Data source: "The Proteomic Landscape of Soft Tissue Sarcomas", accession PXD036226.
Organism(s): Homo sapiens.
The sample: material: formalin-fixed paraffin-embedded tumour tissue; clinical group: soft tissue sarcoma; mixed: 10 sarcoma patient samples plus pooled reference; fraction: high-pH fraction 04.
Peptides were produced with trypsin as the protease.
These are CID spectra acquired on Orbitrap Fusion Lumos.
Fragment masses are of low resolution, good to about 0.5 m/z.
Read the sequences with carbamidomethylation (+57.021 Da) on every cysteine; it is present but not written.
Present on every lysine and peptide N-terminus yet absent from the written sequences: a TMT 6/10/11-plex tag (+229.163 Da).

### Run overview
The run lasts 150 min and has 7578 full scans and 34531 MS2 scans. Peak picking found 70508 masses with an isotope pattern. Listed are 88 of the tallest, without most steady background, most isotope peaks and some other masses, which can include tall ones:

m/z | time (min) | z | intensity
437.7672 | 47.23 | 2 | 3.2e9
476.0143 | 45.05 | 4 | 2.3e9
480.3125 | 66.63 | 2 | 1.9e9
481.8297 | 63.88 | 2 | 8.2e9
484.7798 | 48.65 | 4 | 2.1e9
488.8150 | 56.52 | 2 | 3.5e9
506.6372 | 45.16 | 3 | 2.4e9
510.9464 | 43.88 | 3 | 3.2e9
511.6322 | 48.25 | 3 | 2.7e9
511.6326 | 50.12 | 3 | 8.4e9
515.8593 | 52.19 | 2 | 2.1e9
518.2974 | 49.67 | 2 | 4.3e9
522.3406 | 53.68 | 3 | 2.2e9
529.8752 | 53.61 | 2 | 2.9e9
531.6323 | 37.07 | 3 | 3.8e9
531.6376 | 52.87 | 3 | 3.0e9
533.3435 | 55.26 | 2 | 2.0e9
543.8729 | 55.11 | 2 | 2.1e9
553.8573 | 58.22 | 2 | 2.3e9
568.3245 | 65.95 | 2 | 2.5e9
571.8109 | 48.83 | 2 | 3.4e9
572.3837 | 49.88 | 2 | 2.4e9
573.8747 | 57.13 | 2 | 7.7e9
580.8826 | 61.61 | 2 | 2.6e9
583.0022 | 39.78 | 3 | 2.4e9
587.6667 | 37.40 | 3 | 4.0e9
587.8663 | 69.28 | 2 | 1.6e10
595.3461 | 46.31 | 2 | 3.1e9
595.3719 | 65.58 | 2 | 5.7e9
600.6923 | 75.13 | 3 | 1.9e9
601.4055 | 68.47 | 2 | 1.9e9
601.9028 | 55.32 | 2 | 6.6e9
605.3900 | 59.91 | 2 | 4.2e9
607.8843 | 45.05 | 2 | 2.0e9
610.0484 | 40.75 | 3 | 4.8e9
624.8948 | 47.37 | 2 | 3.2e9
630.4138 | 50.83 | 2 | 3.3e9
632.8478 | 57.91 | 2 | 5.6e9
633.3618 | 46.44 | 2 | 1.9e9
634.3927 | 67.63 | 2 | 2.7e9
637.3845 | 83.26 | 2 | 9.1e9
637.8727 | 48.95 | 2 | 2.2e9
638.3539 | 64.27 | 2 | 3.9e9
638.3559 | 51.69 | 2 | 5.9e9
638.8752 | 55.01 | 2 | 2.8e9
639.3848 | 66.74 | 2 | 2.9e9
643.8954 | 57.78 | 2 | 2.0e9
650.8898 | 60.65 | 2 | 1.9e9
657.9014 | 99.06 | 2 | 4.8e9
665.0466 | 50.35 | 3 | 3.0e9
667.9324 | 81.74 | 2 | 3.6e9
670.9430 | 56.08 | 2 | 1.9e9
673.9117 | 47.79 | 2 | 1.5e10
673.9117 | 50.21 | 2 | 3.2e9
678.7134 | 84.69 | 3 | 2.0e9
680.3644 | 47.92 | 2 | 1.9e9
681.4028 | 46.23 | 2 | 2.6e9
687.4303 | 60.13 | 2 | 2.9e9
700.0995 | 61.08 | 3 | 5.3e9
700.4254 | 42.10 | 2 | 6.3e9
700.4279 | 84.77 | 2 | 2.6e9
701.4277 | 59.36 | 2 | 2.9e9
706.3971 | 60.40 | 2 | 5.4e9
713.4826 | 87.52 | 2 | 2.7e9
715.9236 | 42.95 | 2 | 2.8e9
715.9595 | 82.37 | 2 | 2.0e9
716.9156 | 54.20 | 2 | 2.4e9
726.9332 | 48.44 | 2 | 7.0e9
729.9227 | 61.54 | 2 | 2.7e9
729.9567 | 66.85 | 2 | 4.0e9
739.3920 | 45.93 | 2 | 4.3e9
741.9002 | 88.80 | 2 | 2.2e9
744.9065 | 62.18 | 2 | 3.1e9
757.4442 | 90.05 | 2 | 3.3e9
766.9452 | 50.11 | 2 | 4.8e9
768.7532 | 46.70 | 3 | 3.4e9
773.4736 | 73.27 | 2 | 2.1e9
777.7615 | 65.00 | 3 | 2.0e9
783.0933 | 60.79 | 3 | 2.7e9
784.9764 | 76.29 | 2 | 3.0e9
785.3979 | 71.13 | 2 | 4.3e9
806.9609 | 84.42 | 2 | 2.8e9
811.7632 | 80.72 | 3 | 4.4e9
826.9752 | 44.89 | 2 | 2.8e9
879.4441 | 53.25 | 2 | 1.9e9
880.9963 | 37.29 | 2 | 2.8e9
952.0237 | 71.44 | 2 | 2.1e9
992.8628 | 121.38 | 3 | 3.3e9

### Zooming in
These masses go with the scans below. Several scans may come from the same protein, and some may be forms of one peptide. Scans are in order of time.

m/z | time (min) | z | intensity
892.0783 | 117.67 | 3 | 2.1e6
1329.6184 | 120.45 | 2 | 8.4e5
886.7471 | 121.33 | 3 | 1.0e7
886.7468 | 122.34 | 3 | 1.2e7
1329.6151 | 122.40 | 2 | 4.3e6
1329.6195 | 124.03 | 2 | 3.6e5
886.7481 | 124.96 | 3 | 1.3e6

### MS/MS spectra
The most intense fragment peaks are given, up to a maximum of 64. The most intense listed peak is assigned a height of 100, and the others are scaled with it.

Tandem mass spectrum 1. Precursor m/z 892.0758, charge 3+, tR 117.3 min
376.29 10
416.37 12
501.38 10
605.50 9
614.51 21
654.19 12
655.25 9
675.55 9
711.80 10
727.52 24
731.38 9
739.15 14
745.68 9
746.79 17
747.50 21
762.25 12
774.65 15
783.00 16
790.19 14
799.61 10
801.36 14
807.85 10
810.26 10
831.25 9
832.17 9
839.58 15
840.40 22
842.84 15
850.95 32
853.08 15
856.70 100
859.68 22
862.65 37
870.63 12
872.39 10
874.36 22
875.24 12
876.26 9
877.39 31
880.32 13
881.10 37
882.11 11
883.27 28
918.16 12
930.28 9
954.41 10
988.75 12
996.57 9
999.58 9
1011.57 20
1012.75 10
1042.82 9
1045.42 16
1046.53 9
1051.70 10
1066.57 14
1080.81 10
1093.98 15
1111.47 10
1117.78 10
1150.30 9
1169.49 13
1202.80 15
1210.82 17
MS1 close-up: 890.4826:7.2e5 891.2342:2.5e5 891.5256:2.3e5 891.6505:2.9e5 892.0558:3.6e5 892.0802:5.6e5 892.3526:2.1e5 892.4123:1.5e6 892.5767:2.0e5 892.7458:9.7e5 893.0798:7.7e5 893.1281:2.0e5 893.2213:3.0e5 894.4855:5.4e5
Ions assigned: 654.19 -> y6; 840.40 -> y7 +W; 996.57 -> y9 +VG; 605.50 -> b3 +VYI; 747.50 -> b10++; 783.00 -> b11++ +A; 918.16 -> b14++ +NVG; 880.32 -> y8-NH3 or b13-H2O++
Hits:
* VYIN(deam)YYDM(ox)NAANVGWNN(deam)STFA (prob. 0.25)
* VYIN(deam)YYDM(ox)NAANVGWN(deam)NSTFA (prob. 0.20)
* VYIN(deam)YYDM(ox)NAAN(deam)VGWNNSTFA (prob. 0.10)
* VYINYYDM(ox)N(deam)AAN(deam)VGWNNSTFA (prob. 0.05)
* other (prob. 0.40)
The doubt is over which residue is modified.

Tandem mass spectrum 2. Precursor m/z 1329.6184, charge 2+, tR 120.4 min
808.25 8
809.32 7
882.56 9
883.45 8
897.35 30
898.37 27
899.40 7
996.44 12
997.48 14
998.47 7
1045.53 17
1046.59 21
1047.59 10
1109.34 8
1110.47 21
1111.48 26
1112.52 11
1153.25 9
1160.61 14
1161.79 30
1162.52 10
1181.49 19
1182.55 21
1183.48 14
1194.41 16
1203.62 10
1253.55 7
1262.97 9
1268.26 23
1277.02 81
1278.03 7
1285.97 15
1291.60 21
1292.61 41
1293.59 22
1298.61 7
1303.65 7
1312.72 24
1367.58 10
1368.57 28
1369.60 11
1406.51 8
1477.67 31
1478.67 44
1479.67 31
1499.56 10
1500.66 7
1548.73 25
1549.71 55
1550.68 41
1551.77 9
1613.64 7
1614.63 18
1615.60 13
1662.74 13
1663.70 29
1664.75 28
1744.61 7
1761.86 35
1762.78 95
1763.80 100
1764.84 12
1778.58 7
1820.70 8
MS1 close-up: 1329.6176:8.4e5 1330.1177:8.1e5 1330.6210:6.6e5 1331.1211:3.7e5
Ions assigned: 897.35 -> y8; 996.44 -> y9 +V; 1110.47 -> y10 +N; 1181.49 -> y11 +A; 1367.58 -> y13 +N(deam)A; 1613.64 -> y15 +DM; 882.56 -> b5; 1045.53 -> b6 +Y; 1160.61 -> b7 +D; 1291.60 -> b8 +M; 1406.51 -> b9 +N(deam); 1477.67 -> b10 +A; 1548.73 -> b11 +A; 1662.74 -> b12 +N; 1761.86 -> b13 +V
Hits:
* VYINYYDMN(deam)AANVGWNN(deam)STFA (prob. 0.40)
* VYINYYDMN(deam)AANVGWN(deam)NSTFA (prob. 0.35)
* VYIN(deam)YYDMNAANVGWN(deam)NSTFA (prob. 0.05)
* VYIN(deam)YYDMNAANVGWNN(deam)STFA (prob. 0.05)
* other (prob. 0.15)
The doubt is over which residue is modified.

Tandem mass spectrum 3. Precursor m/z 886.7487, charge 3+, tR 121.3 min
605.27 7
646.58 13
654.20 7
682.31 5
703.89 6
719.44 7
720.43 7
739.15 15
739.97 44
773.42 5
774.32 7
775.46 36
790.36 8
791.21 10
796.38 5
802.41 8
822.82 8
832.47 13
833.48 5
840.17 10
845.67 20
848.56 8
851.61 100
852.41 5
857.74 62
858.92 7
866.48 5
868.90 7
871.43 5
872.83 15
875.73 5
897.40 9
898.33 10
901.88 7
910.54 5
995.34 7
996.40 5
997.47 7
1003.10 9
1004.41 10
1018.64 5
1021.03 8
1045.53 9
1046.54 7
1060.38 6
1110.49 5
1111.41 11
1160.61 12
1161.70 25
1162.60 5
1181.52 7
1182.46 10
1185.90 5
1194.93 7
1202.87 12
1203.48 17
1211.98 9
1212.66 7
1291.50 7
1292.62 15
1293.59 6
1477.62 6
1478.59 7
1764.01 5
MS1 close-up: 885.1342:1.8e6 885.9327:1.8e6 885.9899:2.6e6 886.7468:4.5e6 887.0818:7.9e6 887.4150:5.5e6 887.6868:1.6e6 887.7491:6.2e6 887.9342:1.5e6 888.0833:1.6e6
Ions assigned: 654.20 -> y6; 840.17 -> y7 +W; 897.40 -> y8 +G; 1110.49 -> y10 +NV; 1181.52 -> y11 +A; 605.27 -> b3 +VYI; 1161.70 -> b7; 1292.62 -> b8 +M; 1477.62 -> b10 +NA; 739.15 -> b10++; 1003.10 -> b15++; 1211.98 -> b19++; 866.48 -> b5-NH3; 1202.87 -> b19-H2O++; 872.83 -> b13-H2O++ or b13-NH3++; 1162.60 -> b7 isotope; 1293.59 -> b8 isotope
Hits:
* VYIN(deam)YYDMNAANVGWN(deam)NSTFA (prob. 0.35)
* VYIN(deam)YYDMNAAN(deam)VGWNNSTFA (prob. 0.20)
* VYIN(deam)YYDMNAANVGWNN(deam)STFA (prob. 0.15)
* VYIN(deam)YYDMN(deam)AANVGWNNSTFA (prob. 0.15)
* other (prob. 0.15)
The doubt is over which residue is modified.

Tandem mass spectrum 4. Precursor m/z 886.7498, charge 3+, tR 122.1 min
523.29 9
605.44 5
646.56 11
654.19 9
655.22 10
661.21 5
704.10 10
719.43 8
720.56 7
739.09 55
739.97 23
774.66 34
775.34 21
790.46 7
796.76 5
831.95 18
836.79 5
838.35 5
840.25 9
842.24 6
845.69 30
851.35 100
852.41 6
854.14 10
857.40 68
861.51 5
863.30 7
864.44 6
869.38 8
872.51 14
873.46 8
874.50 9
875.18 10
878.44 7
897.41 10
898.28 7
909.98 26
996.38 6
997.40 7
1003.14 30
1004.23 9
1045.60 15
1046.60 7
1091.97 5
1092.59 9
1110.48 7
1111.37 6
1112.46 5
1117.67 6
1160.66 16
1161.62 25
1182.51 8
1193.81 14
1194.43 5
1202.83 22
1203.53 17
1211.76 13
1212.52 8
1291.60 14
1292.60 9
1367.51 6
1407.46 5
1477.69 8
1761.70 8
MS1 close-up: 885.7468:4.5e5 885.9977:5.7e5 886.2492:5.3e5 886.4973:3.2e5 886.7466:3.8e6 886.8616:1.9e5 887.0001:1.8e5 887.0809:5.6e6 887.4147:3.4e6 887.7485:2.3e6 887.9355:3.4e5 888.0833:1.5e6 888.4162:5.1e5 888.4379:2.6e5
Ions assigned: 654.19 -> y6; 840.25 -> y7 +W; 897.41 -> y8 +G; 996.38 -> y9 +V; 1110.48 -> y10 +N; 1367.51 -> y13 +N(deam)AA; 605.44 -> b3 +VYI; 719.43 -> b4 +N; 1045.60 -> b6 +YY; 1160.66 -> b7 +D; 1291.60 -> b8 +M; 646.56 -> b8++; 704.10 -> b9++ +N(deam); 1477.69 -> b10 +A; 739.09 -> b10++; 774.66 -> b11++ +A; 831.95 -> b12++ +N; 1761.70 -> b13 +V; 909.98 -> b14++ +G; 1003.14 -> b15++ +W; 1117.67 -> b17++ +NN(deam); 1211.76 -> b19++ +ST; 872.51 -> b13-H2O++; 1202.83 -> b19-H2O++; 523.29 -> y5-NH3 or b6++; 898.28 -> y8 isotope; 1046.60 -> b6 isotope; 1111.37 -> y10 isotope; 1292.60 -> b8 isotope
Hits:
* VYINYYDMN(deam)AANVGWNN(deam)STFA (prob. 0.35)
* VYINYYDMN(deam)AANVGWN(deam)NSTFA (prob. 0.25)
* VYINYYDMNAAN(deam)VGWNN(deam)STFA (prob. 0.05)
* VYIN(deam)YYDMNAANVGWNN(deam)STFA (prob. 0.05)
* other (prob. 0.30)
The doubt is over which residue is modified.

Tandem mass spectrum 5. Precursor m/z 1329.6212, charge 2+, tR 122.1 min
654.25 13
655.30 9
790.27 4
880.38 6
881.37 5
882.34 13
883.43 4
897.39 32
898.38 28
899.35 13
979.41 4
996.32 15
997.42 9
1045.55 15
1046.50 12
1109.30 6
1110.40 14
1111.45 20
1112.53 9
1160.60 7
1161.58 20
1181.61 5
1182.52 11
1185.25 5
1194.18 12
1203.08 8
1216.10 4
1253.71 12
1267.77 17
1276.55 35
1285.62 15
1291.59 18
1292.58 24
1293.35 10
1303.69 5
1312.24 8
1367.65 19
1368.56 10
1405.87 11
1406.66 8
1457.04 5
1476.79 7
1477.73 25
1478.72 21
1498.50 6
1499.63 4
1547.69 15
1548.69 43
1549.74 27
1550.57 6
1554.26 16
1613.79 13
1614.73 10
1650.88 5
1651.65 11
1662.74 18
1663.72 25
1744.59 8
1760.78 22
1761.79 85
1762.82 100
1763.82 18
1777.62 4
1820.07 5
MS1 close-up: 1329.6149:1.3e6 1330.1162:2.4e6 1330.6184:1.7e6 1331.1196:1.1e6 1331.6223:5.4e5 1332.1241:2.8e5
Ions assigned: 654.25 -> y6; 897.39 -> y8 +GW; 996.32 -> y9 +V; 1111.45 -> y10 +N(deam); 1182.52 -> y11 +A; 1367.65 -> y13 +NA; 1498.50 -> y14 +M; 882.34 -> b5; 1045.55 -> b6 +Y; 1160.60 -> b7 +D; 1291.59 -> b8 +M; 1476.79 -> b10 +NA; 1547.69 -> b11 +A; 1662.74 -> b12 +N(deam); 1761.79 -> b13 +V; 880.38 -> y8-NH3; 979.41 -> y9-NH3; 883.43 -> b5 isotope; 997.42 -> y9 isotope; 1046.50 -> b6 isotope; 1112.53 -> y10 isotope; 1368.56 -> y13 isotope; 1499.63 -> y14 isotope; 1762.82 -> b13 isotope
Hits:
* VYINYYDMNAAN(deam)VGWNN(deam)STFA (prob. 0.25)
* VYINYYDMN(deam)AANVGWNN(deam)STFA (prob. 0.25)
* VYINYYDMNAAN(deam)VGWN(deam)NSTFA (prob. 0.20)
* VYINYYDMN(deam)AANVGWN(deam)NSTFA (prob. 0.20)
The doubt is over which residue is modified.

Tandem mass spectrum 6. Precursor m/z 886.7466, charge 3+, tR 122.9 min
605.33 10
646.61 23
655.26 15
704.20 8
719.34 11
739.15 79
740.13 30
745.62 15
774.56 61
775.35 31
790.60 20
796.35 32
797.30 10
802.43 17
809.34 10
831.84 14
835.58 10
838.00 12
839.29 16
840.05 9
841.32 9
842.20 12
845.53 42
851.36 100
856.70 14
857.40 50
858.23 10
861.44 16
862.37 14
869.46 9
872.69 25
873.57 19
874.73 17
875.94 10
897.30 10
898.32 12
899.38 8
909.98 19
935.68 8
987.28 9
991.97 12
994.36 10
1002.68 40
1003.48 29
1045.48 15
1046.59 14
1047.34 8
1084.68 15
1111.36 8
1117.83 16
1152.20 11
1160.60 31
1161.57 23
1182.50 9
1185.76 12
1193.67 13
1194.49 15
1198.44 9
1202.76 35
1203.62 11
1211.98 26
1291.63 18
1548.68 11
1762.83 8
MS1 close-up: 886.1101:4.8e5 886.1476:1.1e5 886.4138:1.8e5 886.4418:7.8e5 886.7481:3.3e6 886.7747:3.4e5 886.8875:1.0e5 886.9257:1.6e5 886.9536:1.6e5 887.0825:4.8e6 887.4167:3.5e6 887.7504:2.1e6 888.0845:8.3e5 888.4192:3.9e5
Ions assigned: 897.30 -> y8; 1111.36 -> y10 +N(deam)V; 1182.50 -> y11 +A; 605.33 -> b3 +VYI; 719.34 -> b4 +N; 1045.48 -> b6 +YY; 1160.60 -> b7 +D; 1291.63 -> b8 +M; 739.15 -> b10++ +NA; 774.56 -> b11++ +A; 831.84 -> b12++ +N(deam); 909.98 -> b14++ +VG; 1002.68 -> b15++ +W; 1117.83 -> b17++ +NN(deam); 1211.98 -> b19++ +ST; 1152.20 -> b18-H2O++; 1202.76 -> b19-H2O++; 1161.57 -> b7 isotope
Hits:
* VYINYYDMNAAN(deam)VGWNN(deam)STFA (prob. 0.25)
* VYINYYDMNAAN(deam)VGWN(deam)NSTFA (prob. 0.20)
* VYINYYDMN(deam)AANVGWNN(deam)STFA (prob. 0.15)
* VYINYYDMN(deam)AANVGWN(deam)NSTFA (prob. 0.15)
* other (prob. 0.25)
The doubt is over which residue is modified.

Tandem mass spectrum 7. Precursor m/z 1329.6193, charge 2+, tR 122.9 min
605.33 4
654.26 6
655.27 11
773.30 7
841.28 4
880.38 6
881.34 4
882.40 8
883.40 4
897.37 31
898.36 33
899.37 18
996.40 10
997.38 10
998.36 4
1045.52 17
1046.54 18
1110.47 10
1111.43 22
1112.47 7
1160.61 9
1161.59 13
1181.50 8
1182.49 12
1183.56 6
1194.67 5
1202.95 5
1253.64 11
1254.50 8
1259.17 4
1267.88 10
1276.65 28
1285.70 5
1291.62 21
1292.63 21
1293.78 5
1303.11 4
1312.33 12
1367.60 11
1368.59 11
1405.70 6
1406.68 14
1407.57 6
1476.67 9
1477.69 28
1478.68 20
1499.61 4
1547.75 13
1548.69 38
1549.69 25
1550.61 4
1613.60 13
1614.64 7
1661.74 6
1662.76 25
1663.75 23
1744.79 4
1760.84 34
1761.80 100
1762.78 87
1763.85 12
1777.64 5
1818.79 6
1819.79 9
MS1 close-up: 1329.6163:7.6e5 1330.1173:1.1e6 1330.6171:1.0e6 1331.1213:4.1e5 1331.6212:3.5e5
Ions assigned: 654.26 -> y6; 897.37 -> y8 +GW; 996.40 -> y9 +V; 1110.47 -> y10 +N; 1181.50 -> y11 +A; 1367.60 -> y13 +N(deam)A; 1613.60 -> y15 +DM; 605.33 -> b3 +VYI; 882.40 -> b5 +NY; 1045.52 -> b6 +Y; 1160.61 -> b7 +D; 1291.62 -> b8 +M; 1406.68 -> b9 +N(deam); 1477.69 -> b10 +A; 1548.69 -> b11 +A; 1662.76 -> b12 +N; 1761.80 -> b13 +V; 1818.79 -> b14 +G; 880.38 -> y8-NH3; 1744.79 -> b13-NH3; 881.34 -> y8-NH3 isotope; 883.40 -> b5 isotope; 1292.63 -> b8 isotope; 1368.59 -> y13 isotope; 1407.57 -> b9 isotope; 1478.68 -> b10 isotope; 1549.69 -> b11 isotope; 1614.64 -> y15 isotope; 1663.75 -> b12 isotope; 1762.78 -> b13 isotope
Hits:
* VYINYYDMN(deam)AANVGWNN(deam)STFA (prob. 0.25)
* VYINYYDMN(deam)AANVGWN(deam)NSTFA (prob. 0.20)
* VYINYYDMNAAN(deam)VGWNN(deam)STFA (prob. 0.20)
* VYINYYDMNAAN(deam)VGWN(deam)NSTFA (prob. 0.15)
* other (prob. 0.20)
The doubt is over which residue is modified.

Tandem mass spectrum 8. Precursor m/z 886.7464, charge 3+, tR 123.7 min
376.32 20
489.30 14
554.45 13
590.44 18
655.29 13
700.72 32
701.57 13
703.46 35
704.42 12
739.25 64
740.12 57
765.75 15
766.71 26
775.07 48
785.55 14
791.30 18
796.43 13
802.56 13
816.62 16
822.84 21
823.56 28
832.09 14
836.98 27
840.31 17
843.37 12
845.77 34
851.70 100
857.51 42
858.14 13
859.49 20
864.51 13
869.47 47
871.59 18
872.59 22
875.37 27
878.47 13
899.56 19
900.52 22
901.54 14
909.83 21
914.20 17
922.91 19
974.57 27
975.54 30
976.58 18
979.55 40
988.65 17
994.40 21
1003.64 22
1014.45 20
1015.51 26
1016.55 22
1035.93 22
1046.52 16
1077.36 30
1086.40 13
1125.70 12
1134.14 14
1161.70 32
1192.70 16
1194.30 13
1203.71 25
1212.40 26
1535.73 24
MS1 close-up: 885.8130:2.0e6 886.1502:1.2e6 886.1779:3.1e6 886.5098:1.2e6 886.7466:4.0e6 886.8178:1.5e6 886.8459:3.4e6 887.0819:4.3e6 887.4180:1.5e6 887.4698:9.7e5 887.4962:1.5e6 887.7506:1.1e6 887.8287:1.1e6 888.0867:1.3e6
Ions assigned: 840.31 -> y7; 1046.52 -> b6; 739.25 -> b10++; 775.07 -> b11++ +A; 832.09 -> b12++ +N; 909.83 -> b14++ +VG; 703.46 -> b4-NH3; 822.84 -> b12-H2O++; 872.59 -> b13-H2O++; 704.42 -> b4-NH3 isotope
Hits:
* VYIN(deam)YYDMNAANVGWNN(deam)STFA (prob. 0.25)
* VYIN(deam)YYDMNAANVGWN(deam)NSTFA (prob. 0.25)
* other (prob. 0.50)
The doubt is over which residue is modified.

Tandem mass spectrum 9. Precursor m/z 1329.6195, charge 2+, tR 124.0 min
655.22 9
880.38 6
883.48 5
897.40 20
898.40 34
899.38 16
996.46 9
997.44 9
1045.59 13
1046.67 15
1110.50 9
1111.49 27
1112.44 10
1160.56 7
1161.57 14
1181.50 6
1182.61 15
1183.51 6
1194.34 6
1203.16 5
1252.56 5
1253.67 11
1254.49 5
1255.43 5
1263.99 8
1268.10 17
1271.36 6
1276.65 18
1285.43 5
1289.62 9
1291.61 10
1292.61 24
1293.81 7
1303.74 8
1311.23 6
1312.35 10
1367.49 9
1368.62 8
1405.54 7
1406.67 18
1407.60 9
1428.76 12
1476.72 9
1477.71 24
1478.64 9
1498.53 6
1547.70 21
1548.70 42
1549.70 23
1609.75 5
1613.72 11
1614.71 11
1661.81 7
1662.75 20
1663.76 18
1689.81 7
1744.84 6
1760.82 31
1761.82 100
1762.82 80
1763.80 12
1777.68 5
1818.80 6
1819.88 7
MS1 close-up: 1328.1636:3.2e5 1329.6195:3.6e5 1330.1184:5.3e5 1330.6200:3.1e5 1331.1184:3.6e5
Ions assigned: 897.40 -> y8; 996.46 -> y9 +V; 1110.50 -> y10 +N; 1181.50 -> y11 +A; 1252.56 -> y12 +A; 883.48 -> b5; 1046.67 -> b6 +Y; 1161.57 -> b7 +D; 1292.61 -> b8 +M; 1406.67 -> b9 +N; 1477.71 -> b10 +A; 1548.70 -> b11 +A; 1662.75 -> b12 +N; 1761.82 -> b13 +V; 1818.80 -> b14 +G; 880.38 -> y8-NH3; 1744.84 -> b13-NH3; 1293.81 -> b8 isotope; 1407.60 -> b9 isotope; 1478.64 -> b10 isotope; 1549.70 -> b11 isotope; 1663.76 -> b12 isotope; 1762.82 -> b13 isotope; 1819.88 -> b14 isotope
Hits:
* VYIN(deam)YYDMNAANVGWN(deam)NSTFA (prob. 0.25)
* VYIN(deam)YYDMNAANVGWNN(deam)STFA (prob. 0.20)
* VYINYYDMN(deam)AANVGWNN(deam)STFA (prob. 0.20)
* VYINYYDMN(deam)AANVGWN(deam)NSTFA (prob. 0.20)
* other (prob. 0.15)
The doubt is over which residue is modified.

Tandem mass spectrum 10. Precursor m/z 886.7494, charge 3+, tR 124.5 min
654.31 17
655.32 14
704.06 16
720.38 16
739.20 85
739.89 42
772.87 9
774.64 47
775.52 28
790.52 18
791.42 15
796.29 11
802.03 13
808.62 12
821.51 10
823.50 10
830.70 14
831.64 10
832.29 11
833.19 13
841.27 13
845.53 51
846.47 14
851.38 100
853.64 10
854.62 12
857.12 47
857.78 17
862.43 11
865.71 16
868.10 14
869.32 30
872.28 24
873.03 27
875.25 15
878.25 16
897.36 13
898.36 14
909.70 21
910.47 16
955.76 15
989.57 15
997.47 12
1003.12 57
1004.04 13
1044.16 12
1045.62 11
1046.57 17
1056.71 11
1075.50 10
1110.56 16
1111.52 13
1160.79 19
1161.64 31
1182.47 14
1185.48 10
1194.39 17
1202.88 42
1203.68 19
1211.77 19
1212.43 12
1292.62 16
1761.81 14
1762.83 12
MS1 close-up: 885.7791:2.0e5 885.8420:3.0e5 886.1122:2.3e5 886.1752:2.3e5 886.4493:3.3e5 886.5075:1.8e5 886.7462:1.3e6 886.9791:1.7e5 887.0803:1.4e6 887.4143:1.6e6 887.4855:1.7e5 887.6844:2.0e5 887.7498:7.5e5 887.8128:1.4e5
Ions assigned: 654.31 -> y6; 897.36 -> y8 +GW; 1110.56 -> y10 +NV; 720.38 -> b4; 1046.57 -> b6 +YY; 1161.64 -> b7 +D; 1292.62 -> b8 +M; 739.20 -> b10++ +NA; 832.29 -> b12++ +AN; 1761.81 -> b13 +V; 1003.12 -> b15++ +GW; 1211.77 -> b19++; 1202.88 -> b19-H2O++; 1111.52 -> y10 isotope; 1762.83 -> b13 isotope
Hits:
* VYIN(deam)YYDMNAANVGWN(deam)NSTFA (prob. 0.40)
* VYIN(deam)YYDMNAANVGWNN(deam)STFA (prob. 0.35)
* VYIN(deam)YYDMNAAN(deam)VGWNNSTFA (prob. 0.10)
* other (prob. 0.15)
The doubt is over which residue is modified.

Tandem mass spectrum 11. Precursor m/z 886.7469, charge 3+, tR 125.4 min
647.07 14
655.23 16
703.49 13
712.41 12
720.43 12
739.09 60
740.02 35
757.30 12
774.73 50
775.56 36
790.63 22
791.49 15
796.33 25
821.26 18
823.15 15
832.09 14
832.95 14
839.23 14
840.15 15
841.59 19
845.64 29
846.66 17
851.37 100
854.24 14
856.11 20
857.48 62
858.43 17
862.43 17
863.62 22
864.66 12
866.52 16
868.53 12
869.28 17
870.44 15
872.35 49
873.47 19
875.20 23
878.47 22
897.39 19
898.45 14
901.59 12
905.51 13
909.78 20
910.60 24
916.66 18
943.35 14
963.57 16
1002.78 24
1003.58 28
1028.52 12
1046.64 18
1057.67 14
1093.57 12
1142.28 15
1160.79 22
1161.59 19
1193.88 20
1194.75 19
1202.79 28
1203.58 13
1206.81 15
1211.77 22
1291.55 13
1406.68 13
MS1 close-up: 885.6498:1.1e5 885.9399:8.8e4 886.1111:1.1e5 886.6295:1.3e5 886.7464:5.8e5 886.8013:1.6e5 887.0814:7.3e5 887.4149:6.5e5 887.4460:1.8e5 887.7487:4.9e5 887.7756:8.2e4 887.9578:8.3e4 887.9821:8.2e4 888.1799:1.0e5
Ions assigned: 897.39 -> y8; 720.43 -> b4; 1046.64 -> b6 +YY; 1406.68 -> b9 +DMN; 739.09 -> b10++ +A; 774.73 -> b11++ +A; 832.09 -> b12++ +N; 1211.77 -> b19++; 1028.52 -> b6-H2O; 872.35 -> b13-H2O++
Hits:
* VYIN(deam)YYDMNAANVGWN(deam)NSTFA (prob. 0.40)
* VYIN(deam)YYDMNAANVGWNN(deam)STFA (prob. 0.35)
* VYIN(deam)YYDMNAAN(deam)VGWNNSTFA (prob. 0.10)
* other (prob. 0.15)
The doubt is over which residue is modified.

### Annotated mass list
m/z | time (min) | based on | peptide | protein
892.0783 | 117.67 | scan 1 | VYIN(deam)YYDM(ox)NAANVGWNN(deam)STFA (only a guess) | MIF, if the peptide is right
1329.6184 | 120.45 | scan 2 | VYINYYDMN(deam)AANVGWNN(deam)STFA (site uncertain) | MIF
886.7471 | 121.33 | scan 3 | VYIN(deam)YYDMNAANVGWN(deam)NSTFA (site uncertain) | MIF
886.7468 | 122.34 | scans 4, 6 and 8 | VYINYYDMN(deam)AANVGWNN(deam)STFA (only a guess) | MIF, if the peptide is right
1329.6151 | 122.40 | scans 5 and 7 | VYINYYDMNAAN(deam)VGWNN(deam)STFA (site uncertain) | MIF
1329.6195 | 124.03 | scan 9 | VYIN(deam)YYDMNAANVGWN(deam)NSTFA (site uncertain) | MIF
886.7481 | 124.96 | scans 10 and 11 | VYIN(deam)YYDMNAANVGWN(deam)NSTFA (site uncertain) | MIF